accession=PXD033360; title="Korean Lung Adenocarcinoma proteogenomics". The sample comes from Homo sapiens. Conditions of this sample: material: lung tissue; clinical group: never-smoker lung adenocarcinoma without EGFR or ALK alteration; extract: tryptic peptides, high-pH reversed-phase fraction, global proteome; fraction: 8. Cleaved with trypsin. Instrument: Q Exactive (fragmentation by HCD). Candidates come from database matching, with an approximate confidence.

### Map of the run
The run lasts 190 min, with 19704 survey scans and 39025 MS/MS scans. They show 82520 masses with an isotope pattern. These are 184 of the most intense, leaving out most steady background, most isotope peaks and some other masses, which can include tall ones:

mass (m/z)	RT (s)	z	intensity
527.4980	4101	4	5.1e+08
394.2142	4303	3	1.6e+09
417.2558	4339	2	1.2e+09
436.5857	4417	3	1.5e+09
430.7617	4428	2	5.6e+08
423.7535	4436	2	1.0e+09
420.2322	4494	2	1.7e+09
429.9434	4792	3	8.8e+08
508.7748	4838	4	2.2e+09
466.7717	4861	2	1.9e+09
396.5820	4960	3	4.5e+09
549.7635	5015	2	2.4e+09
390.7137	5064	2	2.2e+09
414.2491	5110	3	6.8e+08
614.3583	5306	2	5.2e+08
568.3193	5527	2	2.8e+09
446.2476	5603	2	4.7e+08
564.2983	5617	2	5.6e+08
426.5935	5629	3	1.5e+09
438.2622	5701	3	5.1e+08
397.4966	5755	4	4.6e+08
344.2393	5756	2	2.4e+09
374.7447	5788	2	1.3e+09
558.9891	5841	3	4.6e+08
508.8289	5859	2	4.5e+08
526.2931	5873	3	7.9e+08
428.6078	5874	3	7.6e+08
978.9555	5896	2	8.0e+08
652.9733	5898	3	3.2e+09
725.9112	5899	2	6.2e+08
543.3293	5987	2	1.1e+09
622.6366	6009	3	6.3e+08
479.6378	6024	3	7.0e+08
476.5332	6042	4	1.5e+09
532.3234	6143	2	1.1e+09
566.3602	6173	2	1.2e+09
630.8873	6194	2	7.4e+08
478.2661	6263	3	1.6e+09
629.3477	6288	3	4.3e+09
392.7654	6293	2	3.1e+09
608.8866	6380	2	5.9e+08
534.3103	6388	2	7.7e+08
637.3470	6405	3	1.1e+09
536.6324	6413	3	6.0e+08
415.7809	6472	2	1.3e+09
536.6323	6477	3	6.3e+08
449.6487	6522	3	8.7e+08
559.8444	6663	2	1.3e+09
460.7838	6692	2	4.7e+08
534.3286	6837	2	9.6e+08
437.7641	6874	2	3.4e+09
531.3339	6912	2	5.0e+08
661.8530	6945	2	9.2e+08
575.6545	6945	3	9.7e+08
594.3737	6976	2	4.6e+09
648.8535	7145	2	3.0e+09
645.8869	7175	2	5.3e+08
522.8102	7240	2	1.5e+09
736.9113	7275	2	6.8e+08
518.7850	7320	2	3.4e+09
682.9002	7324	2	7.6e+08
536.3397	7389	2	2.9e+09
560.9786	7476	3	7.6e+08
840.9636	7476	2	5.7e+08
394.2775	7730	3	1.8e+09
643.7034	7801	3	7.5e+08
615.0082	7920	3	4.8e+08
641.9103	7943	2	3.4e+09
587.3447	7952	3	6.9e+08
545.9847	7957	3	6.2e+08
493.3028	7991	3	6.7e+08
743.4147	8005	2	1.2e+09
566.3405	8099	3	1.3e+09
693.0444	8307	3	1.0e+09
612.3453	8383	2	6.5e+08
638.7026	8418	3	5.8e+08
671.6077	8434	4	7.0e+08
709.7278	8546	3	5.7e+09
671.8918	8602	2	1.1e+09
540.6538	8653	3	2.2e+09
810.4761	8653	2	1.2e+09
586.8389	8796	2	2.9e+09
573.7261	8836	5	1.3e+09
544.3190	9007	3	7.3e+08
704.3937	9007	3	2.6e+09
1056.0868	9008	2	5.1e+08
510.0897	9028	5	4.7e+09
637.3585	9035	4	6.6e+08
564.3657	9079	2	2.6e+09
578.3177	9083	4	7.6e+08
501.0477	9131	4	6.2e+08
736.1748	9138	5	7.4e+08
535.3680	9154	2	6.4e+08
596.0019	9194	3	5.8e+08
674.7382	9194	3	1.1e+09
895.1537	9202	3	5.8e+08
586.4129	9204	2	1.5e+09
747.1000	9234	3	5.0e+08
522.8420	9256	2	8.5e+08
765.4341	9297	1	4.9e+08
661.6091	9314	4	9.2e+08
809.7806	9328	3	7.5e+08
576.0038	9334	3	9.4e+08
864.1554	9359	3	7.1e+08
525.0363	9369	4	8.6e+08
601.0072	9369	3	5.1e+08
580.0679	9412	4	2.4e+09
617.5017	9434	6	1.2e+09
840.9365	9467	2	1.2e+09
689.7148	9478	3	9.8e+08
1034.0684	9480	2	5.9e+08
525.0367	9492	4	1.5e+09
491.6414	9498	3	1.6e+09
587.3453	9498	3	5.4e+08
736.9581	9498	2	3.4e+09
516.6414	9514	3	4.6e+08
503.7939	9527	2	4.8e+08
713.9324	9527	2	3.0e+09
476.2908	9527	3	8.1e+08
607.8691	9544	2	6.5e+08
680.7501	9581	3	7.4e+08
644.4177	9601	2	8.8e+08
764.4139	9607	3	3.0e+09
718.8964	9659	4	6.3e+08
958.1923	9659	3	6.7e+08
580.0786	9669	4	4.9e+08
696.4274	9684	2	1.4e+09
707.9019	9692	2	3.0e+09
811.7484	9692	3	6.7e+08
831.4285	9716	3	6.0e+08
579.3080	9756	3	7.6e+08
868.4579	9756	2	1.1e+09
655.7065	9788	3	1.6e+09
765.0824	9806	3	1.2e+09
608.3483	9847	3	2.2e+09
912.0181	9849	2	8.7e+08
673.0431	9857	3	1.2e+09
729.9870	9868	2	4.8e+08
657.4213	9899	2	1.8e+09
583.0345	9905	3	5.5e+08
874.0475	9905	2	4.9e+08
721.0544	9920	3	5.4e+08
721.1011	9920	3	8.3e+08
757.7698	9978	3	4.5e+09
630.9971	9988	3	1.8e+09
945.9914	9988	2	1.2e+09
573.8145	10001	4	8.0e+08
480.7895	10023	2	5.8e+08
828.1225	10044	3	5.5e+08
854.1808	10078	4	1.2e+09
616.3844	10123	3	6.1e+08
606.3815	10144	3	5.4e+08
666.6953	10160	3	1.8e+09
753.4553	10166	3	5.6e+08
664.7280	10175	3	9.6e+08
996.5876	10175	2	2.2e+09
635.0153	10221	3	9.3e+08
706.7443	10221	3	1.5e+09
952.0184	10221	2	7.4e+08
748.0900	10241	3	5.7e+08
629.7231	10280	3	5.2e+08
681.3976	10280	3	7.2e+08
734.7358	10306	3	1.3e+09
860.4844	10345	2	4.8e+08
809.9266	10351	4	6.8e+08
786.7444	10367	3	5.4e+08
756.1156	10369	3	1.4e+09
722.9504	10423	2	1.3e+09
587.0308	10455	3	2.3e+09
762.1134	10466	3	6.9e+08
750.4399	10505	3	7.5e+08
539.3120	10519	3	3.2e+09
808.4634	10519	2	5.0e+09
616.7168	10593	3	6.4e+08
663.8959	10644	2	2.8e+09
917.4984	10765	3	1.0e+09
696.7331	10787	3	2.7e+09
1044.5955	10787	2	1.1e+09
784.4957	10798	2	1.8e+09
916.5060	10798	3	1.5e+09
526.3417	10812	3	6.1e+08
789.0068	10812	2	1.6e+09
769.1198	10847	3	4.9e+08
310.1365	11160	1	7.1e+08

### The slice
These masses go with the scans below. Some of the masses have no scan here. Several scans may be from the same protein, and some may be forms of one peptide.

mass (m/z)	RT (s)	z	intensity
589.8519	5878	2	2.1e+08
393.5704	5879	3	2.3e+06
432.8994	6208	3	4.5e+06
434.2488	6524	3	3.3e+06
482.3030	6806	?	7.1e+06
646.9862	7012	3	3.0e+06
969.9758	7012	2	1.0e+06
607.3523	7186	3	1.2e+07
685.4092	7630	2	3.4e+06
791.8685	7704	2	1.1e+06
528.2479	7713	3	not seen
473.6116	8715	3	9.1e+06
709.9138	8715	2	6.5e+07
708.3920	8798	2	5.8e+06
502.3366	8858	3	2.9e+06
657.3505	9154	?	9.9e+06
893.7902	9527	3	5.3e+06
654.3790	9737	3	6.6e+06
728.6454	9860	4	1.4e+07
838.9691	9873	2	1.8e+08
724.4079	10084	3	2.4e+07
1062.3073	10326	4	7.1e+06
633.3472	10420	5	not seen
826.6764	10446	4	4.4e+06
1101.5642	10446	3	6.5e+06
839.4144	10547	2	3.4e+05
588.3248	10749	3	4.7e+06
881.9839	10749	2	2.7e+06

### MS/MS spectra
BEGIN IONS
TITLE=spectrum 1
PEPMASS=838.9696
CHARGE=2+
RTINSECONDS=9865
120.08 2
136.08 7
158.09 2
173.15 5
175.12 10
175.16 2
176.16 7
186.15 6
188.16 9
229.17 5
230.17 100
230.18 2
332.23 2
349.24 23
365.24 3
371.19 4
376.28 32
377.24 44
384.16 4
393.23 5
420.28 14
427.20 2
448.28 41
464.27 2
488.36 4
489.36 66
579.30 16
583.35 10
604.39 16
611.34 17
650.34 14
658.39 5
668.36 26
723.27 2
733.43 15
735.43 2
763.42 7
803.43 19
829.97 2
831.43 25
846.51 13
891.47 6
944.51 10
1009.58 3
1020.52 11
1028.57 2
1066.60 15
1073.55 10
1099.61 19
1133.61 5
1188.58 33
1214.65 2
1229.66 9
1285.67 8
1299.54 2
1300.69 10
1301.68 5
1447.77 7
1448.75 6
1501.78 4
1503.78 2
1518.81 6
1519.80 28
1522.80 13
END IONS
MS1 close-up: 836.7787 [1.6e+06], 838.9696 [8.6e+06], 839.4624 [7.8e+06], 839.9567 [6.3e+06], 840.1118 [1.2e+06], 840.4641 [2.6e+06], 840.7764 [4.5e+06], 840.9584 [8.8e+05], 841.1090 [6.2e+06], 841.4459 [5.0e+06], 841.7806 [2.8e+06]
Peak assignments: {"230.17": "tag ion", "489.36": "y2", "377.24": "b1", "448.28": "b2", "1188.58": "b8", "376.28": "y1", "668.36": "b4", "831.43": "b5", "349.24": "a1", "803.43": "a5", "611.34": "b3", "604.39": "y3", "1066.60": "y7", "733.43": "y4", "420.28": "a2", "846.51": "y5", "944.51": "b6", "583.35": "a3", "1300.69": "y9", "1073.55": "b7", "1229.66": "y8", "136.08": "Y immonium", "384.16": "internal YGY", "1009.58": "y6", "829.97": "prec-18^2", "120.08": "F immonium"}
Matches:
1. (tmt)-FAYGYIEDLK(tmt) 99%

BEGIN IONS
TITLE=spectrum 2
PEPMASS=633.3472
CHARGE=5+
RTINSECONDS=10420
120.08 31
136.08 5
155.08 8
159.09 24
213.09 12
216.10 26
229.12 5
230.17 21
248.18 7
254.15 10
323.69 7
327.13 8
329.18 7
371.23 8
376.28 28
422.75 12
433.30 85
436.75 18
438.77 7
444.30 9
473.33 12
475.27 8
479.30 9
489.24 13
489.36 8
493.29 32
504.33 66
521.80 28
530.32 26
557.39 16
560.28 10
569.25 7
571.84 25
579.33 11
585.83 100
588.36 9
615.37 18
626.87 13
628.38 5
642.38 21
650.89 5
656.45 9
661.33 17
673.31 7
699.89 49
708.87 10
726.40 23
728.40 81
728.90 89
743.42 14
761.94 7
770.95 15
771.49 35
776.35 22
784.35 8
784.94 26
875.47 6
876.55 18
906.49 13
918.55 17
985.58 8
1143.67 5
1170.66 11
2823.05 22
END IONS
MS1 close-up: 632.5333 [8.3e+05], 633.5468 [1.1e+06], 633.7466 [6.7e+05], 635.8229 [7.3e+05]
Peak assignments: {"585.83": "b8^2", "728.90": "b11^2 iso1", "433.30": "y2", "728.40": "b11^2", "504.33": "y3", "699.89": "b10^2", "493.29": "b6^2", "376.28": "y1", "521.80": "b7^2", "216.10": "internal SQ", "784.94": "b12^2", "230.17": "tag ion", "642.38": "b9^2", "615.37": "y4-17", "436.75": "b5^2", "743.42": "y5-17", "1170.66": "b8", "371.23": "b4^2", "985.58": "b6", "329.18": "internal ISQ", "875.47": "y6", "229.12": "internal ID"}
Matches:
1. (tmt)-RVQQMIGQIDGLISQLEM(ox)DQQAGK(tmt) with an M+2 precursor 98%

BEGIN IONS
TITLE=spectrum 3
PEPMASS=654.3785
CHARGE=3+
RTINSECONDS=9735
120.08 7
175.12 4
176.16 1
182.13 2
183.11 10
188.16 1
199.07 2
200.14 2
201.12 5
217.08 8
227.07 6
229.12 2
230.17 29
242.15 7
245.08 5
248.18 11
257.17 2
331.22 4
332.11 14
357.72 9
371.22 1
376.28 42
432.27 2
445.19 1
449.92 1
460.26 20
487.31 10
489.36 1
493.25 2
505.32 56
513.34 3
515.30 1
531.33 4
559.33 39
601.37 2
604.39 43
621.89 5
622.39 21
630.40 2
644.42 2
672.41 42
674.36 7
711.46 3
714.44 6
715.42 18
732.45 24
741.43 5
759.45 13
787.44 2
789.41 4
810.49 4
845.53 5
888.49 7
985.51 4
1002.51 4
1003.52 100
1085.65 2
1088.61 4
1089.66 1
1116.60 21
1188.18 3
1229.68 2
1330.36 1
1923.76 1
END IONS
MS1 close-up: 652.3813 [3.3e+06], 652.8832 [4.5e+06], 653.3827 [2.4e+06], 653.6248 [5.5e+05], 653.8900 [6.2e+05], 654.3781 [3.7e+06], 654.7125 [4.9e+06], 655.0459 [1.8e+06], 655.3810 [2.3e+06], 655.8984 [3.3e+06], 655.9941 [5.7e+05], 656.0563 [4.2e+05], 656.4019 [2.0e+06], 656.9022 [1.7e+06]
Peak assignments: {"1003.52": "b7", "505.32": "y2", "604.39": "y3", "672.41": "b4", "376.28": "y1", "559.33": "b3", "230.17": "tag ion", "732.45": "y4", "1116.60": "b8", "460.26": "b2", "715.42": "y4-17", "332.11": "internal SED", "759.45": "b5", "487.31": "y2-18", "183.11": "internal LS-18", "357.72": "y4-18^2", "217.08": "internal SE", "888.49": "b6", "242.15": "internal LQ", "714.44": "y4-18", "227.07": "internal ED-18", "741.43": "b5-18", "245.08": "internal ED", "845.53": "y5", "201.12": "internal LS", "1088.61": "a8", "331.22": "b1", "985.51": "b7-18", "531.33": "a3", "1229.68": "b9", "432.27": "a2", "644.42": "a4", "199.07": "internal SE-18", "229.12": "internal EV", "445.19": "internal LSED"}
Matches:
1. (tmt)-TEVLSEDLLQVEK(tmt) 99%

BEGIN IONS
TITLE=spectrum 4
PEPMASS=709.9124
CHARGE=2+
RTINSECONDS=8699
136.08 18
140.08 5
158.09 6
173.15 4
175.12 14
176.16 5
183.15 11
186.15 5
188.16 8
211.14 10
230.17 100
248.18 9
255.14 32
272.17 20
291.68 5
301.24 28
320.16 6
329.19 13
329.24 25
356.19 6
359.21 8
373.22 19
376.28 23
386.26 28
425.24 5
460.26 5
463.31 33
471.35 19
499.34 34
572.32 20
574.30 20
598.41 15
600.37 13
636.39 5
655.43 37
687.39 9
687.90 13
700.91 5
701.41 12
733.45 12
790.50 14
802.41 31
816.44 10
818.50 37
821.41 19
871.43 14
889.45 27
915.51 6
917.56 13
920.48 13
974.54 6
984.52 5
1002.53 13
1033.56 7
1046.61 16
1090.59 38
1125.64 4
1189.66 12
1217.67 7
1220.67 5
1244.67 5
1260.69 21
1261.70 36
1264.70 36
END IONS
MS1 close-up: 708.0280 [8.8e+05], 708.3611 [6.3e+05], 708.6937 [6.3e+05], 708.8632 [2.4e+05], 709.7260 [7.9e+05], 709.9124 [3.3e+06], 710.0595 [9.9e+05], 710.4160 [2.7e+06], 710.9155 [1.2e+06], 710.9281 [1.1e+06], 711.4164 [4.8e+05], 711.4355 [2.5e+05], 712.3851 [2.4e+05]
Peak assignments: {"230.17": "tag ion", "1090.59": "y10", "655.43": "b5", "818.50": "b6", "499.34": "b3", "255.14": "y2-17", "301.24": "a1", "386.26": "b2", "329.24": "b1", "272.17": "y2", "471.35": "a3", "373.22": "y3", "821.41": "y7", "136.08": "Y immonium", "1046.61": "b8", "598.41": "b4", "790.50": "a6", "175.12": "y1", "917.56": "b7", "920.48": "y8", "1033.56": "y9", "158.09": "y1-17", "356.19": "y3-17", "320.16": "internal VGY", "700.91": "prec-18^2"}
Matches:
1. (tmt)-VGIVGYVETPR 99%

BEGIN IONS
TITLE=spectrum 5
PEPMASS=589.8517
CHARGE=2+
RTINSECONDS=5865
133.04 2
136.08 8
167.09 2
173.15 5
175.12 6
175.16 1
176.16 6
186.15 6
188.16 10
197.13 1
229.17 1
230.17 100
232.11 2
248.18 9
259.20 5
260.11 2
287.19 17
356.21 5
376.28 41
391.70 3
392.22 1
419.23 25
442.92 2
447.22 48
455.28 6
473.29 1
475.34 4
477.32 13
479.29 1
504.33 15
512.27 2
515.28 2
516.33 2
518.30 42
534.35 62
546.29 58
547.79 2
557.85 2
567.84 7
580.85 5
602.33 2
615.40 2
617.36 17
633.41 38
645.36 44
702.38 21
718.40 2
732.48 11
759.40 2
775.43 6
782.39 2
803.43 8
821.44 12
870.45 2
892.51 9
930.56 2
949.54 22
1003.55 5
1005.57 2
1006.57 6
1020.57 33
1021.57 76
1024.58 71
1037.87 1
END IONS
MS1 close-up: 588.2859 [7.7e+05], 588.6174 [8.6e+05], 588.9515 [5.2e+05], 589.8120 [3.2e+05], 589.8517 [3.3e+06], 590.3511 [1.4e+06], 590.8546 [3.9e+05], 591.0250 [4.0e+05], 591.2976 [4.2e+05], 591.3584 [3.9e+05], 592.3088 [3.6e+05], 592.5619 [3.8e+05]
Peak assignments: {"230.17": "tag ion", "534.35": "y3", "546.29": "b3", "447.22": "b2", "645.36": "b4", "518.30": "a3", "376.28": "y1", "633.41": "y4", "419.23": "a2", "702.38": "b5", "287.19": "b1", "617.36": "a4", "477.32": "y2", "732.48": "y5", "892.51": "y6", "803.43": "b6", "775.43": "a6", "259.20": "a1", "580.85": "prec-18^2", "516.33": "y3-18", "133.04": "C(cam) immonium", "615.40": "y4-18", "260.11": "internal C(cam)V", "232.11": "internal C(cam)V-28"}
Matches:
1. (tmt)-GC(cam)VVGTK(tmt) 99%

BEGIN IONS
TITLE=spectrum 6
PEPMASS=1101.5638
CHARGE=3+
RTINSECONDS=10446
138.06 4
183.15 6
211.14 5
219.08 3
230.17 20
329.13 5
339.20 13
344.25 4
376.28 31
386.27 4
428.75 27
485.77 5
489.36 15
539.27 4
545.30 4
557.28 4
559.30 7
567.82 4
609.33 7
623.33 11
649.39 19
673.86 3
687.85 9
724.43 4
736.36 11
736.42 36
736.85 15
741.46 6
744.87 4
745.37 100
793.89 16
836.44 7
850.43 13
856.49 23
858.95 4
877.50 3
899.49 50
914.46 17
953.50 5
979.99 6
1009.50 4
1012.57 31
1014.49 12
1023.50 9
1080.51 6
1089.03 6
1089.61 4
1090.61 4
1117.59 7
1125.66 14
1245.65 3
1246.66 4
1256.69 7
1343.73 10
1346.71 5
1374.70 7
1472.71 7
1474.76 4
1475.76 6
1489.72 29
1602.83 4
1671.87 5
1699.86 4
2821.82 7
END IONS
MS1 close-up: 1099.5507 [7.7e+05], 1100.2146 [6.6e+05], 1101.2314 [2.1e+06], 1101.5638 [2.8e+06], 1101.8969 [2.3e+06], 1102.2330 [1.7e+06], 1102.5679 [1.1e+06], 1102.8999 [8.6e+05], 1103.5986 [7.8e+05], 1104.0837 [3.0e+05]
Peak assignments: {"745.37": "b10^2", "899.49": "y5", "736.42": "y4", "376.28": "y1", "1012.57": "y6", "1489.72": "b10", "428.75": "b5^2", "856.49": "b5", "230.17": "tag ion", "649.39": "y3", "914.46": "b13^2", "793.89": "b11^2", "736.85": "b10-17^2", "489.36": "y2", "1125.66": "y7", "850.43": "b12^2", "339.20": "internal PIQ", "1014.49": "b15-18^2", "736.36": "b10-18^2", "623.33": "b8^2", "1343.73": "y9", "687.85": "b9^2", "1023.50": "b15^2", "1374.70": "b9", "1256.69": "y8", "559.30": "b7^2", "1117.59": "b7", "1472.71": "b10-17", "183.15": "internal PI-28", "741.46": "b4", "1080.51": "b16-17^2", "1475.76": "y10 iso1", "979.99": "b14^2", "1089.03": "b16^2", "485.77": "b6^2", "1671.87": "a12", "211.14": "internal PI", "953.50": "b6-17", "1346.71": "a9", "724.43": "b4-17", "1474.76": "y10", "386.27": "b1", "1246.66": "b8 iso1", "1699.86": "b12", "557.28": "internal PIQMS", "1602.83": "y11", "1245.65": "b8", "219.08": "internal MS"}
Matches:
1. (tmt)-RNLQDNFQEDPIQMSMIIYSC(cam)LK(tmt) with an M+1 precursor 99%

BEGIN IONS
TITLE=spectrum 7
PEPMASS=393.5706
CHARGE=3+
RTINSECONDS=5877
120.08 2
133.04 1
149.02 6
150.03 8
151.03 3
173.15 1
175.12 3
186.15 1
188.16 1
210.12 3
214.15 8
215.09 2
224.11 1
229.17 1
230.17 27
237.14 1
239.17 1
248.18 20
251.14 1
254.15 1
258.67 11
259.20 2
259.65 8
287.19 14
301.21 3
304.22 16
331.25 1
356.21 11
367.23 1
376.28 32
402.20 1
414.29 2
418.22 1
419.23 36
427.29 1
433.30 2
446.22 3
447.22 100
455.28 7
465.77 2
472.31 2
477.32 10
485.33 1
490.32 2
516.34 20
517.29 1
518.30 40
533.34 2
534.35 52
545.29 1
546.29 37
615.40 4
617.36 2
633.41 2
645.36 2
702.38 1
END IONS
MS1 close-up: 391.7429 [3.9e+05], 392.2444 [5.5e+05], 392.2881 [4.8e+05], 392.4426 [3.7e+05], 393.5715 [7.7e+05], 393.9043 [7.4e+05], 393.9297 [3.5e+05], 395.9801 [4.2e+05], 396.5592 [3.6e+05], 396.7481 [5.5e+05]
Same neutral mass as scan 5, at another charge and at about the same time. Shared peaks include scan 5's b2, b3, b4, b5, y1, y2, y3 and y4.
Peak assignments: {"447.22": "b2", "534.35": "y3", "518.30": "a3", "546.29": "b3", "419.23": "a2", "376.28": "y1", "230.17": "tag ion", "516.34": "y3-18", "287.19": "b1", "258.67": "y3-18^2", "477.32": "y2", "615.40": "y4-18", "633.41": "y4", "645.36": "b4", "259.20": "a1", "617.36": "a4", "133.04": "C(cam) immonium", "239.17": "y2^2", "702.38": "b5"}
Matches:
1. (tmt)-GC(cam)VVGTK(tmt) 99%

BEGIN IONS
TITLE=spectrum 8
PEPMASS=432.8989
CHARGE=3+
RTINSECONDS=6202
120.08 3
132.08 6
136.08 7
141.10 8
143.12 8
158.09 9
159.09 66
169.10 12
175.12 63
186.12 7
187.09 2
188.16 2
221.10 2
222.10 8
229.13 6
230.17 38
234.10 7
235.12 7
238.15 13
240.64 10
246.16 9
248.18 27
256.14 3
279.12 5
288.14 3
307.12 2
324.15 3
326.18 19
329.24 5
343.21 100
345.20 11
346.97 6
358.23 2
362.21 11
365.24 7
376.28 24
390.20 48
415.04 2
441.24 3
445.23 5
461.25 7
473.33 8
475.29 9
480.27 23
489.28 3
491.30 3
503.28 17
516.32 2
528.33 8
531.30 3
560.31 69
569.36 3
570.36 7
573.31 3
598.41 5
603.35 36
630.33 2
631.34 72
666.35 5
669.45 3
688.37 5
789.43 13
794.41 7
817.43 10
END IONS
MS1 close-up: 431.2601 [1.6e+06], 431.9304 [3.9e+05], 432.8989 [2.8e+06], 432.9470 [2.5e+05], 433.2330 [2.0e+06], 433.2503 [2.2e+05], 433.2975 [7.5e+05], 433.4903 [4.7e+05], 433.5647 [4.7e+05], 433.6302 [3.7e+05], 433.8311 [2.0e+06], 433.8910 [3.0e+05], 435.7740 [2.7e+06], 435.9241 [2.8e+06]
Peak assignments: {"343.21": "y3", "631.34": "b4", "560.31": "b3", "159.09": "W immonium", "175.12": "y1", "390.20": "b1", "230.17": "tag ion", "603.35": "a4", "480.27": "y4", "326.18": "y3-17", "503.28": "b2", "789.43": "a5", "169.10": "internal PA", "362.21": "a1", "817.43": "b5", "240.64": "y4^2", "475.29": "a2", "158.09": "y1-17", "246.16": "y2", "141.10": "internal PA-28", "794.41": "y7", "235.12": "internal HP", "229.13": "y2-17", "666.35": "y5", "324.15": "internal WH"}
Matches:
1. (tmt)-C(cam)IGAWHPAR 99%

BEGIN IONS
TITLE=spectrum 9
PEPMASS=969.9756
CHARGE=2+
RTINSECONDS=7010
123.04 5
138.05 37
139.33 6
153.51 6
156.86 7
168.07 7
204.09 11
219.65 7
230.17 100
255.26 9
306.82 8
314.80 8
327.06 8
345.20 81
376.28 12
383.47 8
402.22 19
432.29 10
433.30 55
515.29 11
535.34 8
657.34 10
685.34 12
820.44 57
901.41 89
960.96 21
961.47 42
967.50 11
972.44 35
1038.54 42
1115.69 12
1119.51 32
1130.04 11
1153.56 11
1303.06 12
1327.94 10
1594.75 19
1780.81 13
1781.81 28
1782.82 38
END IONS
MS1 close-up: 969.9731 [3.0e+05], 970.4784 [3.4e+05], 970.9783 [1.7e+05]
Peak assignments: {"230.17": "tag ion", "901.41": "b7", "345.20": "b1", "820.44": "y6", "433.30": "y2", "961.47": "prec-17^2", "1038.54": "y8", "972.44": "b8", "1119.51": "b9", "960.96": "prec-18^2", "402.22": "b2", "1594.75": "y14", "376.28": "y1", "685.34": "b5", "1153.56": "y9", "967.50": "y7", "657.34": "a5"}
Matches:
1. (tmt)-DGPGETDAFGNSEGK(tmt) 99%

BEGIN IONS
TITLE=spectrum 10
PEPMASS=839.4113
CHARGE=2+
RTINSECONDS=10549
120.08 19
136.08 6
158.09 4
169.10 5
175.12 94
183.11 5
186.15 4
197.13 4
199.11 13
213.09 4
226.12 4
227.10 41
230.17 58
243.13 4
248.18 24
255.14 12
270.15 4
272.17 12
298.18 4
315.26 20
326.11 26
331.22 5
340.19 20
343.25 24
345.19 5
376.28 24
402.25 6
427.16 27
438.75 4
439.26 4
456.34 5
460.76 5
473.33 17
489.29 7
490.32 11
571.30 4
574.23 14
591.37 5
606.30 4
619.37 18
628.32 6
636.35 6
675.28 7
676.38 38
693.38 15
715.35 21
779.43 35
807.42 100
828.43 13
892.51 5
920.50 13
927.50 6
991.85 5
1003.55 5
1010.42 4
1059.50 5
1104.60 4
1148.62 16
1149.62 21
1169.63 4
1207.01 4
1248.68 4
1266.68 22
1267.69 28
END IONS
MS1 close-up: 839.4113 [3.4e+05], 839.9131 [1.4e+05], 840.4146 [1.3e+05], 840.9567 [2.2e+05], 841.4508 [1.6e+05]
Peak assignments: {"807.42": "b5", "175.12": "y1", "230.17": "tag ion", "676.38": "b4", "779.43": "a5", "427.16": "y3", "326.11": "y2", "343.25": "b1", "315.26": "a1", "120.08": "F immonium", "619.37": "b3", "574.23": "y4", "490.32": "b2", "675.28": "y5", "1003.55": "b7", "591.37": "a3", "158.09": "y1-17", "197.13": "internal PV", "1104.60": "b8", "298.18": "internal PVT"}
Matches:
1. (tmt)-IFEGMPVTFTC(triox)R 90%

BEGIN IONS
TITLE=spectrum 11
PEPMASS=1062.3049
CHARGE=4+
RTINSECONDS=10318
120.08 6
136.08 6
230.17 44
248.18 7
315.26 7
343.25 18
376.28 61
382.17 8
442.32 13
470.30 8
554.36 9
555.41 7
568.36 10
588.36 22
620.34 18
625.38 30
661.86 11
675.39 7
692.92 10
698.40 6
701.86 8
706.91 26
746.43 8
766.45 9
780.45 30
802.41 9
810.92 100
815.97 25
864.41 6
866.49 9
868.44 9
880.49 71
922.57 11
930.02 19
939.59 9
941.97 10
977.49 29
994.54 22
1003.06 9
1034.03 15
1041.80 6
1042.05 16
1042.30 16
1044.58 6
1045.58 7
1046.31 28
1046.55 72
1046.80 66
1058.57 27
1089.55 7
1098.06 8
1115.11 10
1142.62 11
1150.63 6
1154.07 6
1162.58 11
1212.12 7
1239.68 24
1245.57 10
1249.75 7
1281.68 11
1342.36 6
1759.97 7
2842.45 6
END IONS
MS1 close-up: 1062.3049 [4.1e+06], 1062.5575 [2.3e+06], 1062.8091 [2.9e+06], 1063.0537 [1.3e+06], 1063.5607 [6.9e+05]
Peak assignments: {"1046.55": "prec-64^4 iso1", "880.49": "b13^2", "1046.80": "prec-64^4 iso2", "376.28": "y1", "230.17": "tag ion", "780.45": "b11^2", "625.38": "b9^2", "1046.31": "prec-64^4", "1058.57": "b16^2", "706.91": "b10^2", "815.97": "b12^2", "1239.68": "y10", "994.54": "b15^2", "588.36": "y3", "930.02": "b14^2", "620.34": "y10^2", "343.25": "b1", "442.32": "b2", "922.57": "b6-17", "1142.62": "y9", "1281.68": "b20^2", "1115.11": "b17^2", "568.36": "b8^2", "939.59": "b6", "746.43": "y5", "382.17": "internal YFA", "470.30": "b6^2", "675.39": "y4", "1249.75": "b9", "555.41": "b3", "315.26": "a1", "1759.97": "b13", "1045.58": "y8", "698.40": "b10-17^2", "1150.63": "b18^2", "120.08": "F immonium", "2842.45": "b23-18", "136.08": "Y immonium"}
Matches:
1. (tmt)-LVLNRNPVNYFAEVEQIAFDPSNM(ox)PPGIEASPDK(tmt) 99%

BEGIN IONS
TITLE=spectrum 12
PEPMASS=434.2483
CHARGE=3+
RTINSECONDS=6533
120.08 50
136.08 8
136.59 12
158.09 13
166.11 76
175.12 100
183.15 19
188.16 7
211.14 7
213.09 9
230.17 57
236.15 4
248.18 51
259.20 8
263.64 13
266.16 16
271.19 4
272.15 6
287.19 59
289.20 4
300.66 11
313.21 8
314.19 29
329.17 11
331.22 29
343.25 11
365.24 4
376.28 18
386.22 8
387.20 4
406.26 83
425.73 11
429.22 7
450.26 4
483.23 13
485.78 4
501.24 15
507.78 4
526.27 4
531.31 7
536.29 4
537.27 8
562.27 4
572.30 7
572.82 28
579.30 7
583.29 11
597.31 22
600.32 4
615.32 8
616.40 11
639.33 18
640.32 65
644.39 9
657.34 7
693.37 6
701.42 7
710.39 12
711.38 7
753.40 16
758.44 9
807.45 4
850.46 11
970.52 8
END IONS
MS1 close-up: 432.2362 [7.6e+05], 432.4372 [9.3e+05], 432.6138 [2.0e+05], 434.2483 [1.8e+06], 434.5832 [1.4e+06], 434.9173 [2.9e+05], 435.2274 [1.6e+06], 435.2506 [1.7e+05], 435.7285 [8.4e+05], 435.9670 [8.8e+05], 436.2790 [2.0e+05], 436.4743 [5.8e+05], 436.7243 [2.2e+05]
Peak assignments: {"175.12": "y1", "406.26": "a2", "166.11": "y2^2", "640.32": "y6-17", "287.19": "b1", "230.17": "tag ion", "120.08": "F immonium", "314.19": "y2-17", "331.22": "y2", "183.15": "internal PL-28", "639.33": "y6-18", "753.40": "y7-17", "158.09": "y1-17", "263.64": "y4-17^2", "583.29": "y5-17", "300.66": "y5^2", "850.46": "y8-17", "425.73": "y8-17^2", "616.40": "a4", "329.17": "y6^2", "758.44": "b6", "213.09": "internal PD", "644.39": "b4", "313.21": "y2-18", "259.20": "a1", "537.27": "internal PLGGPD", "970.52": "b8", "531.31": "b3", "657.34": "y6", "701.42": "b5", "211.14": "internal PL", "429.22": "y3-17", "272.15": "y4^2", "526.27": "y4-17", "507.78": "y9^2", "600.32": "y5"}
Matches:
1. (tmt)-GFPLGGPDRR 99%

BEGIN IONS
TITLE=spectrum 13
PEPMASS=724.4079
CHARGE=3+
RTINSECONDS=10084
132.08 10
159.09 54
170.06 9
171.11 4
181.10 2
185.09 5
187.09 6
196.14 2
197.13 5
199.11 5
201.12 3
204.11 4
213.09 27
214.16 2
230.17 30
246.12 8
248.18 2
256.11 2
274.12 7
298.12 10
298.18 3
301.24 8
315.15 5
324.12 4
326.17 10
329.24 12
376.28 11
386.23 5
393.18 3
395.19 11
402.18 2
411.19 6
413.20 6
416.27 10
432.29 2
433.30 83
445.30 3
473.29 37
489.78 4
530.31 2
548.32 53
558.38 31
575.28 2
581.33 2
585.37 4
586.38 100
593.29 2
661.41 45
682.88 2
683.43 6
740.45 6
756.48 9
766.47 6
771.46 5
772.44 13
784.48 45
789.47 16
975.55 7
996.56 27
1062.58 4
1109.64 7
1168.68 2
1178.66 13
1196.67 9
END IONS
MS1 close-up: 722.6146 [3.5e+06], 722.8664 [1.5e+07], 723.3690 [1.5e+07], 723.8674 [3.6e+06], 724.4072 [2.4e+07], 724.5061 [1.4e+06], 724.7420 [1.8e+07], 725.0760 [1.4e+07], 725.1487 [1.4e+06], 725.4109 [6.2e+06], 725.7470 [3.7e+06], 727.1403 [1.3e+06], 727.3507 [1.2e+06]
Peak assignments: {"586.38": "b4", "433.30": "y2", "159.09": "W immonium", "548.32": "y3", "661.41": "y4", "784.48": "b6", "473.29": "b3", "558.38": "a4", "230.17": "tag ion", "213.09": "internal PD", "996.56": "b8", "789.47": "y5", "772.44": "y5-17", "1178.66": "b10-18", "329.24": "b1", "376.28": "y1", "326.17": "internal PDL", "416.27": "b2", "756.48": "a6", "1196.67": "b10", "246.12": "internal SW-28", "301.24": "a1", "975.55": "y6", "1109.64": "b9", "274.12": "internal SW", "413.20": "internal PDLS", "411.19": "internal PTPD", "766.47": "b6-18", "683.43": "b5", "315.15": "internal WQ", "199.11": "internal PT", "185.09": "internal PD-28", "771.46": "y5-18", "386.23": "y5-18^2", "171.11": "internal GL", "1062.58": "y7", "445.30": "a3", "201.12": "internal LS", "256.11": "internal SW-18", "1168.68": "a10", "181.10": "internal PT-18", "530.31": "y3-18", "402.18": "internal SWQ"}
Matches:
1. (tmt)-VSGLPTPDLSWQLDGK(tmt) 99%

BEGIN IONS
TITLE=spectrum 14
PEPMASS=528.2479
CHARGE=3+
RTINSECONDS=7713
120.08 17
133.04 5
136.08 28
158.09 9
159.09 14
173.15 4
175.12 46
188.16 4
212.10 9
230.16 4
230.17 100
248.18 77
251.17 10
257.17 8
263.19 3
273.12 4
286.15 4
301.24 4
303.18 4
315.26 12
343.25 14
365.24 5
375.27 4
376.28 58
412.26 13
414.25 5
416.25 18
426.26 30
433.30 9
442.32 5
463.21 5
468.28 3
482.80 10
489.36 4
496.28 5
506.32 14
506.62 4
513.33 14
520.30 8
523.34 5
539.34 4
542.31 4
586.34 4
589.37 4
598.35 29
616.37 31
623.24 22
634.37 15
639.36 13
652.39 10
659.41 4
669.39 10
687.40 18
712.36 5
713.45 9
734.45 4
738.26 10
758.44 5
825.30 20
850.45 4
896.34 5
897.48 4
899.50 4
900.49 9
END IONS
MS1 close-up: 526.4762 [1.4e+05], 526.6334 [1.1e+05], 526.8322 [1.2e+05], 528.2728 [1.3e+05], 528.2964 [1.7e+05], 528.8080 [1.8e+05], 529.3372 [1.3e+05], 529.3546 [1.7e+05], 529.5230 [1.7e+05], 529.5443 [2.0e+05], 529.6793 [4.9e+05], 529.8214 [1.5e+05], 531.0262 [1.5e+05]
Peak assignments: {"230.17": "tag ion", "175.12": "y1", "616.37": "b3", "598.35": "b3-18", "623.24": "y4", "825.30": "y6", "687.40": "b4", "416.25": "b1", "159.09": "W immonium", "738.26": "y5", "669.39": "b4-18", "158.09": "y1-17", "463.21": "y3", "133.04": "C(cam) immonium", "896.34": "y7", "758.44": "b5", "303.18": "y2", "286.15": "y2-17", "659.41": "a4"}
Matches:
1. (tmt)-WLSAASDC(cam)C(cam)QR 99%

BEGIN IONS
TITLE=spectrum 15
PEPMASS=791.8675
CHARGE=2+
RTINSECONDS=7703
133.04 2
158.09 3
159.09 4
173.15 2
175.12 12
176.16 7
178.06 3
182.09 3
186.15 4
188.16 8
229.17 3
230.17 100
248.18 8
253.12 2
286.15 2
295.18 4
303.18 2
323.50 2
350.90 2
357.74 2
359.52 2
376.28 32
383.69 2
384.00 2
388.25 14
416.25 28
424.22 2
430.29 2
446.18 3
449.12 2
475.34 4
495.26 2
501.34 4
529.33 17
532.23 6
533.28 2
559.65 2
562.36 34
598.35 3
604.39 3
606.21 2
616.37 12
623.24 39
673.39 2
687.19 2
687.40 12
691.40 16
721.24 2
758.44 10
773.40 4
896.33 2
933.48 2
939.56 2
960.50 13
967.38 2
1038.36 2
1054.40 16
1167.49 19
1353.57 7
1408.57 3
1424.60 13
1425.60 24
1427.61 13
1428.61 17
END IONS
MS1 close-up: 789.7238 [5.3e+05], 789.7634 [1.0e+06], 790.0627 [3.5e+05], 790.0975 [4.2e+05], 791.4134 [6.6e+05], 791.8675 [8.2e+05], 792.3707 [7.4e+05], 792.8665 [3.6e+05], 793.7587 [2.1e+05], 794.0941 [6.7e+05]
Same neutral mass as scan 14, at another charge and at about the same time. The peaks in common include scan 14's b1, b3, b4, b5, y1, y2, y4 and y7.
Peak assignments: {"230.17": "tag ion", "623.24": "y4", "416.25": "b1", "1167.49": "y10", "529.33": "b2", "1054.40": "y9", "388.25": "a1", "960.50": "b7", "616.37": "b3", "175.12": "y1", "687.40": "b4", "758.44": "b5", "159.09": "W immonium", "501.34": "a2", "158.09": "y1-17", "446.18": "y3-17", "598.35": "b3-18", "133.04": "C(cam) immonium", "967.38": "y8", "606.21": "y4-17", "896.33": "y7", "721.24": "y5-17", "449.12": "internal C(cam)C(cam)Q", "286.15": "y2-17", "303.18": "y2"}
Matches:
1. (tmt)-WLSAASDC(cam)C(cam)QR 99%

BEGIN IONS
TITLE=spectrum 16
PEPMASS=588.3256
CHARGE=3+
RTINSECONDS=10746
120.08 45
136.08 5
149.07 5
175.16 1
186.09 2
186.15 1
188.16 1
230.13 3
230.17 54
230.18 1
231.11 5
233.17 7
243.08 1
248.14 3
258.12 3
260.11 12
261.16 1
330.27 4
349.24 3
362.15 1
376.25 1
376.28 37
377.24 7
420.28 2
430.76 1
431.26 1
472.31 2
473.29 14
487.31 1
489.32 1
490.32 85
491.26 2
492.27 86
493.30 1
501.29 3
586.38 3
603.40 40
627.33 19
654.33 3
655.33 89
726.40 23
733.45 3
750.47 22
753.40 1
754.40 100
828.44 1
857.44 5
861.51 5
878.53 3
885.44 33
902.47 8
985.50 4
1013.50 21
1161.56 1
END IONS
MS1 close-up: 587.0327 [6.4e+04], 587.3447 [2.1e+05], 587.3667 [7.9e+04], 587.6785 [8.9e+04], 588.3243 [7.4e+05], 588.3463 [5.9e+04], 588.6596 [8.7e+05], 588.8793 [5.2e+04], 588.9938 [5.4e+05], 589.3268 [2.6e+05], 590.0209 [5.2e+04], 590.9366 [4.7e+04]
Peak assignments: {"754.40": "b4", "655.33": "b3", "492.27": "b2", "490.32": "y2", "230.17": "tag ion", "120.08": "F immonium", "603.40": "y3", "376.28": "y1", "885.44": "b5", "726.40": "a4", "750.47": "y4", "1013.50": "b6", "627.33": "a3", "473.29": "y2-17", "260.11": "internal MQ", "377.24": "b1", "233.17": "internal FL-28", "861.51": "y5-17", "136.08": "Y immonium", "857.44": "a5", "985.50": "a6", "349.24": "a1", "586.38": "y3-17", "733.45": "y4-17", "878.53": "y5", "472.31": "y2-18", "261.16": "internal FL"}
Matches:
1. (tmt)-FDYVMQFLNK(tmt) 99%

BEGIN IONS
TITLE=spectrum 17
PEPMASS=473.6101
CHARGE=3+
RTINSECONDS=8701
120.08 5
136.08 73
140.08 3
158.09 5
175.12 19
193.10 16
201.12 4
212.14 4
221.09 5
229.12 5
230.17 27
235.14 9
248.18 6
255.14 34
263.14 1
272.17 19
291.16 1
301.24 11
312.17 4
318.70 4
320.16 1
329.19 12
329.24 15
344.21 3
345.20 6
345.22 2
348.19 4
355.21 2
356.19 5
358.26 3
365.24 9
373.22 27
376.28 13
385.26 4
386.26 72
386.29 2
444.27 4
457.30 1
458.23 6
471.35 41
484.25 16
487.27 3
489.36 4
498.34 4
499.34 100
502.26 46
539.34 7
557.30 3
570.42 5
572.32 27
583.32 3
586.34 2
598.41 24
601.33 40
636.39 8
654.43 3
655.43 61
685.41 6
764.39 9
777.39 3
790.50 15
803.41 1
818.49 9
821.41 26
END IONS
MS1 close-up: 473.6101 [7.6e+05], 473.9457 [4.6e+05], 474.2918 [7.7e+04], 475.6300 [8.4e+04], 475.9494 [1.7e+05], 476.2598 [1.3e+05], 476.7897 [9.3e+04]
Same neutral mass as scan 4, at another charge and at about the same time. Shared peaks include that scan's b3, b4, b5, b6, y1, y2, y3 and y7.
Peak assignments: {"499.34": "b3", "136.08": "Y immonium", "386.26": "b2", "655.43": "b5", "502.26": "y4", "471.35": "a3", "601.33": "y5", "255.14": "y2-17", "373.22": "y3", "230.17": "tag ion", "821.41": "y7", "598.41": "b4", "272.17": "y2", "175.12": "y1", "484.25": "y4-18", "193.10": "internal GY-28", "329.24": "b1", "790.50": "a6", "301.24": "a1", "818.49": "b6", "764.39": "y6", "235.14": "internal YV-28", "229.12": "internal VE", "570.42": "a4", "356.19": "y3-17", "158.09": "y1-17", "221.09": "internal GY", "201.12": "internal VE-28", "583.32": "y5-18", "358.26": "a2", "355.21": "y3-18", "320.16": "internal VGY", "803.41": "y7-18", "263.14": "internal YV"}
Matches:
1. (tmt)-VGIVGYVETPR 99%

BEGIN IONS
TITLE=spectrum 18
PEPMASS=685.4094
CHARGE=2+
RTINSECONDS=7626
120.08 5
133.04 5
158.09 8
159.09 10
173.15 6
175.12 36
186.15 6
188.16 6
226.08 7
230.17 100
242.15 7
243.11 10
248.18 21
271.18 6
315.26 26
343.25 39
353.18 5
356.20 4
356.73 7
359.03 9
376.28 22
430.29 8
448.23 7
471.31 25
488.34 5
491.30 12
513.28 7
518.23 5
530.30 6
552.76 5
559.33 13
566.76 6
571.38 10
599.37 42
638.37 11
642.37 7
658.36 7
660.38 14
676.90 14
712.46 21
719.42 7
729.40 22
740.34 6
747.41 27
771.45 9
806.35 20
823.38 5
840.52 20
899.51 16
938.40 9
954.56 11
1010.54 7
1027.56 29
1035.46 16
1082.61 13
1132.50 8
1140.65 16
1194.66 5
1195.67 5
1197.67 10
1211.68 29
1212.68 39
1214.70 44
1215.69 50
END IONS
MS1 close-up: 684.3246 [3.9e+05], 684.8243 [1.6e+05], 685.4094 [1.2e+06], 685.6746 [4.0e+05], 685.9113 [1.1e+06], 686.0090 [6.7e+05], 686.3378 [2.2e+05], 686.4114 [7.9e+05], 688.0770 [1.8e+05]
Peak assignments: {"230.17": "tag ion", "599.37": "b3", "343.25": "b1", "175.12": "y1", "1027.56": "y8", "315.26": "a1", "471.31": "b2", "712.46": "b4", "840.52": "b5", "899.51": "y7", "676.90": "prec-17^2", "1082.61": "b7", "954.56": "b6", "571.38": "a3", "771.45": "y6", "158.09": "y1-17", "513.28": "y4-17", "1010.54": "y8-17", "658.36": "y5", "530.30": "y4", "271.18": "y2-17", "356.20": "internal LQN"}
Matches:
1. (tmt)-LQQLQNQIR 99%

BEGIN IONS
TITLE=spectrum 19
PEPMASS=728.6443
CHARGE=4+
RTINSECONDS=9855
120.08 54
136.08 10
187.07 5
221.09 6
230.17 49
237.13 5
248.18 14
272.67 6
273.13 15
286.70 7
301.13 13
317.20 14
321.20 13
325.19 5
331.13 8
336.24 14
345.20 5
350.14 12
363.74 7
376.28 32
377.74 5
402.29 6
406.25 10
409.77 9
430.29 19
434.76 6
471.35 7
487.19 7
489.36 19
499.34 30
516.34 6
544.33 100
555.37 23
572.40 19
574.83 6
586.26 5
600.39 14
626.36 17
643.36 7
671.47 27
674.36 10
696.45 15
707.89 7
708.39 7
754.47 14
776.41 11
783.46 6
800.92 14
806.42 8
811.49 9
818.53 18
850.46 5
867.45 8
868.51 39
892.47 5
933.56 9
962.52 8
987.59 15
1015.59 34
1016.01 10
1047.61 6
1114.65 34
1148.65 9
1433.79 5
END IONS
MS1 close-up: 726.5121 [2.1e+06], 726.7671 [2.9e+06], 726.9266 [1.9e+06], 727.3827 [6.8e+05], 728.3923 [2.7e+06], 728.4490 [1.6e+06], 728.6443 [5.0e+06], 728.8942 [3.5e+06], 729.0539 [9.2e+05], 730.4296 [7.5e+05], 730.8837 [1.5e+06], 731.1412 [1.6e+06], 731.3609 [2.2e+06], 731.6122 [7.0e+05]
Peak assignments: {"544.33": "b3", "120.08": "F immonium", "230.17": "tag ion", "868.51": "b7", "1015.59": "b8", "1114.65": "b9", "376.28": "y1", "671.47": "y4-64", "489.36": "y2", "430.29": "b2", "572.40": "y3-64", "818.53": "y5-64", "626.36": "b10^2", "987.59": "a8", "273.13": "internal HY-28", "754.47": "b5", "800.92": "b13^2", "317.20": "b1", "301.13": "internal HY", "350.14": "internal YGE", "136.08": "Y immonium", "1148.65": "y8-64", "811.49": "b6", "933.56": "y6-64", "331.13": "internal TND", "487.19": "internal HYGE", "471.35": "y2-18", "708.39": "b11^2 iso1", "707.89": "b11^2", "516.34": "a3", "221.09": "internal YG", "402.29": "a2", "1047.61": "y7-64", "1433.79": "y11-64", "237.13": "internal VH", "850.46": "b14^2", "892.47": "b15-17^2", "187.07": "internal GE", "325.19": "internal INP"}
Matches:
1. (tmt)-SINPLGGFVHYGEVTNDFVM(ox)LK(tmt) 98%

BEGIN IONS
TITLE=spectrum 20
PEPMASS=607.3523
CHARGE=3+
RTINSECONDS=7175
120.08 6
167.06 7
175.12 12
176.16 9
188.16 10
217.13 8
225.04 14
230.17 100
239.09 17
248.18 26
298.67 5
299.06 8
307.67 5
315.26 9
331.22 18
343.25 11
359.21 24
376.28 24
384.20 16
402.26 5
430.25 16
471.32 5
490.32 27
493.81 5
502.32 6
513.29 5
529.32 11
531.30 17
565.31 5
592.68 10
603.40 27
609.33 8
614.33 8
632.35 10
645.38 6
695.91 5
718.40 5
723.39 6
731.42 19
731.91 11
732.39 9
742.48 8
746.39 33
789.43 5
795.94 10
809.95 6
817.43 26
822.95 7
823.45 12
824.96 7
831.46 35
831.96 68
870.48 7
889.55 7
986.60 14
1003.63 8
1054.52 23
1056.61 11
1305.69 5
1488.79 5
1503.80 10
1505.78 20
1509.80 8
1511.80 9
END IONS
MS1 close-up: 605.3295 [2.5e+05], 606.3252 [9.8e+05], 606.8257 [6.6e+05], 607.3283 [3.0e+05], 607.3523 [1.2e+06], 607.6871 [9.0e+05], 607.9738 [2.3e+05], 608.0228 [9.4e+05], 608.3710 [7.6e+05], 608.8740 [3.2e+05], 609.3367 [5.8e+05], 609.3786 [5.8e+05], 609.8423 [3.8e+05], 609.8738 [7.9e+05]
Peak assignments: {"230.17": "tag ion", "746.39": "b5", "490.32": "y2", "603.40": "y3", "817.43": "b6", "376.28": "y1", "359.21": "b1", "731.42": "y11^2", "331.22": "a1", "531.30": "b3", "430.25": "b2", "986.60": "y6-17", "529.32": "y7-17^2", "632.35": "b4", "609.33": "b9^2", "1003.63": "y6", "614.33": "b4-18", "742.48": "y4-17", "889.55": "y5-17", "502.32": "y6^2", "120.08": "F immonium", "645.38": "y9^2", "695.91": "y10^2", "789.43": "a6", "493.81": "y6-17^2", "402.26": "a2", "513.29": "b3-18"}
Matches:
1. (tmt)-EATTNAPFRLNK(tmt) 99%

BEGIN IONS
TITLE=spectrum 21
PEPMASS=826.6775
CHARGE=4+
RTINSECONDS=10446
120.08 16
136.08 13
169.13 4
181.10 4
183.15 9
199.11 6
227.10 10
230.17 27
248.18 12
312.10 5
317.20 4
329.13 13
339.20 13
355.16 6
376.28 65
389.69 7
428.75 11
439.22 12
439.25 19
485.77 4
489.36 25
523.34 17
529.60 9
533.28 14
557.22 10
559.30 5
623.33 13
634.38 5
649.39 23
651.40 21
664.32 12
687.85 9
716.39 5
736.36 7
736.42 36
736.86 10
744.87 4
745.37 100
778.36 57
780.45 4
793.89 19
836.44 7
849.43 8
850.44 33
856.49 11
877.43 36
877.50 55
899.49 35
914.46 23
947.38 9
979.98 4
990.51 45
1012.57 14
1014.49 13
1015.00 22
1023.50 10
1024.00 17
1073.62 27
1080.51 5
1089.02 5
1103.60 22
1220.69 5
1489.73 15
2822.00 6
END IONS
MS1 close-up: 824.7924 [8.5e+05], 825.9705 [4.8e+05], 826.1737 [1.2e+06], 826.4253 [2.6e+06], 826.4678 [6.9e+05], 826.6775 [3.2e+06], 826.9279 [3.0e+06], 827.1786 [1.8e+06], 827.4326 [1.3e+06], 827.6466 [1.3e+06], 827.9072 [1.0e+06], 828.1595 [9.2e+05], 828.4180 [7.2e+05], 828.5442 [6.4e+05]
Peak assignments: {"745.37": "b10^2", "376.28": "y1", "736.42": "y4", "899.49": "y5", "850.44": "b12^2", "230.17": "tag ion", "489.36": "y2", "914.46": "b13^2", "649.39": "y3", "1015.00": "b15-17^2", "793.89": "b11^2", "1024.00": "b15^2 iso1", "120.08": "F immonium", "1489.73": "b10", "1012.57": "y6", "623.33": "b8^2", "1014.49": "b15-18^2", "339.20": "internal PIQ", "136.08": "Y immonium", "856.49": "b5", "428.75": "b5^2", "1023.50": "b15^2", "736.86": "b10-17^2", "687.85": "b9^2", "736.36": "b10-18^2", "559.30": "b7^2", "1080.51": "b16-17^2", "1089.02": "b16^2", "485.77": "b6^2", "979.98": "b14^2"}
Matches:
1. (tmt)-RNLQDNFQEDPIQMSMIIYSC(cam)LK(tmt) with an M+2 precursor 99%

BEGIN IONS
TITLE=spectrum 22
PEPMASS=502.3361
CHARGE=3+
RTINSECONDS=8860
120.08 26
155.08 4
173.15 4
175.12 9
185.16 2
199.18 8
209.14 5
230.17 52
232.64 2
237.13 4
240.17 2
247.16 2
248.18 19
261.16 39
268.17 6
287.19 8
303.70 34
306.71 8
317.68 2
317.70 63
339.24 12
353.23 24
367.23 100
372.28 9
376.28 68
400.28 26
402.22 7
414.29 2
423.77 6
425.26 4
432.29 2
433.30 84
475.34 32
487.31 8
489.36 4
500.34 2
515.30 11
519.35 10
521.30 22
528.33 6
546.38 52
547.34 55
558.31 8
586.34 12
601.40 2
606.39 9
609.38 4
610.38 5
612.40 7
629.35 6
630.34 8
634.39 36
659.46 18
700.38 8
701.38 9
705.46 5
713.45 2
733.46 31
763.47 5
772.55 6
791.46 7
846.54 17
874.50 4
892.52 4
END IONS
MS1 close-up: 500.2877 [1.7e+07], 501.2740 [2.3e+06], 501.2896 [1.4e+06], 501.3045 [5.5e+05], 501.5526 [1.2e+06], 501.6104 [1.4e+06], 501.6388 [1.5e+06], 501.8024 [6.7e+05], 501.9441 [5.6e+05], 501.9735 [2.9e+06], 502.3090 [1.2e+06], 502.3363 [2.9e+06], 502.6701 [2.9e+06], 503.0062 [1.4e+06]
Peak assignments: {"367.23": "b1", "433.30": "y2", "376.28": "y1", "317.70": "b4^2", "546.38": "y3", "230.17": "tag ion", "261.16": "b3^2", "634.39": "b4", "733.46": "b5", "521.30": "b3", "659.46": "y4", "846.54": "b6", "339.24": "a1", "606.39": "a4", "772.55": "y5", "423.77": "b6^2", "268.17": "internal PGL", "705.46": "a5", "155.08": "internal PG", "232.64": "b2^2"}
Matches:
1. (tmt)-HPGLVLILGK(tmt) 99%
Probable co-eluting peptide: (tmt)-GLFPFTHVK(tmt) (3+), giving b2 400.28, y2 475.34, b3 547.34, y3 612.40, y4 713.45, b5 791.46, b6 892.52

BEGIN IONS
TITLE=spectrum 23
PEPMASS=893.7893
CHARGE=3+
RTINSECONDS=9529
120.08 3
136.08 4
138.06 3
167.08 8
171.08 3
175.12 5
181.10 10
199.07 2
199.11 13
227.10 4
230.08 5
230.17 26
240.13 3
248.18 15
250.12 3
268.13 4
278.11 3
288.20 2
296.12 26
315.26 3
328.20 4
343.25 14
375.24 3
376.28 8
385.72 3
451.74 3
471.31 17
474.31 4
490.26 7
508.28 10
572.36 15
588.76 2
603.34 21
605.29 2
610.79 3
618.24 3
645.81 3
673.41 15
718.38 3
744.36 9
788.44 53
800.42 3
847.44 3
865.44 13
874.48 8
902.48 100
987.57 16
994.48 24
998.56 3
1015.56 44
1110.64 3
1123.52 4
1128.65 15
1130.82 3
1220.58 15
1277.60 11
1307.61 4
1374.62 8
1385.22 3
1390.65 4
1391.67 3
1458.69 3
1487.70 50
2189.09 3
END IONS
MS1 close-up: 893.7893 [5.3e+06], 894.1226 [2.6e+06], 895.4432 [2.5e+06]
Peak assignments: {"902.48": "b6", "788.44": "b5", "1487.70": "y13-64", "1015.56": "b7", "230.17": "tag ion", "994.48": "y8", "603.34": "y5", "471.31": "b2", "987.57": "a7", "1128.65": "b8", "1220.58": "y10", "572.36": "b3", "673.41": "b4", "343.25": "b1", "199.11": "internal PE-28", "865.44": "y7", "874.48": "a6", "230.08": "internal DN", "1307.61": "y11", "1390.65": "y12-64", "227.10": "internal PE", "1123.52": "y9", "474.31": "y4", "718.38": "y6", "375.24": "y3", "120.08": "F immonium", "315.26": "a1", "610.79": "y10^2", "847.44": "y7-18", "1110.64": "b8-18", "618.24": "internal PEEFD", "288.20": "y2"}
Matches:
1. (tmt)-LQTTDNLLPM(ox)SPEEFDEVSRI 85%
2. (tmt)-LQTTDNLLP(ox)MSPEEFDEVSRI 5%
The peaks do not settle the modification site.

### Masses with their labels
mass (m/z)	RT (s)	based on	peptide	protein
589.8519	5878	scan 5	(tmt)-GC(cam)VVGTK(tmt)	RPL3
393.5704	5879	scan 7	(tmt)-GC(cam)VVGTK(tmt)	RPL3
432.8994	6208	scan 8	(tmt)-C(cam)IGAWHPAR	RPL3 (or a close relative)
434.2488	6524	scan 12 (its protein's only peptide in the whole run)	(tmt)-GFPLGGPDRR	RBM15 (or a close relative) (rests on one peptide)
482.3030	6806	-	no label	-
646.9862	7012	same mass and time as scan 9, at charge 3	(tmt)-DGPGETDAFGNSEGK(tmt)	GLS
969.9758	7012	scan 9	(tmt)-DGPGETDAFGNSEGK(tmt)	GLS
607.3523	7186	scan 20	(tmt)-EATTNAPFRLNK(tmt)	SERPINB1
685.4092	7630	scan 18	(tmt)-LQQLQNQIR	PALLD
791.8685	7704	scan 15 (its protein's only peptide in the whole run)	(tmt)-WLSAASDC(cam)C(cam)QR	EPB41L5 (rests on one peptide)
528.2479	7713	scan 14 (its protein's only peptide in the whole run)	(tmt)-WLSAASDC(cam)C(cam)QR	EPB41L5 (rests on one peptide)
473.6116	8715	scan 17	(tmt)-VGIVGYVETPR	RPL3
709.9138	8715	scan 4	(tmt)-VGIVGYVETPR	RPL3
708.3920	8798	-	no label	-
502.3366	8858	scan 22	(tmt)-HPGLVLILGK(tmt)	ARID1B
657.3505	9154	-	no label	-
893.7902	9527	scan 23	(tmt)-LQTTDNLLPM(ox)SPEEFDEVSRI (site uncertain)	STAT1
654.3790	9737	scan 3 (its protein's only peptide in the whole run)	(tmt)-TEVLSEDLLQVEK(tmt)	ARHGAP44 (rests on one peptide)
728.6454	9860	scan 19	(tmt)-SINPLGGFVHYGEVTNDFVM(ox)LK(tmt)	RPL3
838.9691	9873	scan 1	(tmt)-FAYGYIEDLK(tmt)	SERPINB1
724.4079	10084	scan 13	(tmt)-VSGLPTPDLSWQLDGK(tmt)	PALLD
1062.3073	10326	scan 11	(tmt)-LVLNRNPVNYFAEVEQIAFDPSNM(ox)PPGIEASPDK(tmt)	CAT
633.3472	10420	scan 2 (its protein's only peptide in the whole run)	(tmt)-RVQQMIGQIDGLISQLEM(ox)DQQAGK(tmt) with an M+2 precursor	LETM1 (rests on one peptide)
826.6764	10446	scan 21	(tmt)-RNLQDNFQEDPIQMSMIIYSC(cam)LK(tmt) with an M+2 precursor	STAT1
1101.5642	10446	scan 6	(tmt)-RNLQDNFQEDPIQMSMIIYSC(cam)LK(tmt) with an M+1 precursor	STAT1
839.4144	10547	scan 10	(tmt)-IFEGMPVTFTC(triox)R	PALLD
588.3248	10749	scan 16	(tmt)-FDYVMQFLNK(tmt)	GLS
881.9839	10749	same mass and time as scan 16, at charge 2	(tmt)-FDYVMQFLNK(tmt)	GLS

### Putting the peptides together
- Scans 1 and 20: 2 peptides of Leukocyte elastase inhibitor (SERPINB1, P30740). These scans cover residues 178-189 and 204-213 of its 379 residues.
- Scans 4, 5, 7, 8, 17 and 19: 4 peptides of Large ribosomal subunit protein uL3 (RPL3, P39023). These scans cover residues 87-97, 253-261 and 313-341 of its 403 residues. 1 of the peptides could also come from a close relative.
- Scans 6, 21 and 23: 2 peptides of Signal transducer and activator of transcription 1-alpha/beta (STAT1, P42224). These scans cover residues 88-110 and 717-737 of its 750 residues.
- Scans 9 and 16: 2 peptides of Glutaminase kidney isoform, mitochondrial (GLS, O94925). These scans cover residues 107-121 and 355-364 of its 669 residues.
- Scans 10, 13 and 18: 3 peptides of Palladin (PALLD, Q8WX93). These scans cover residues 660-668, 1012-1023 and 1158-1173 of its 1383 residues.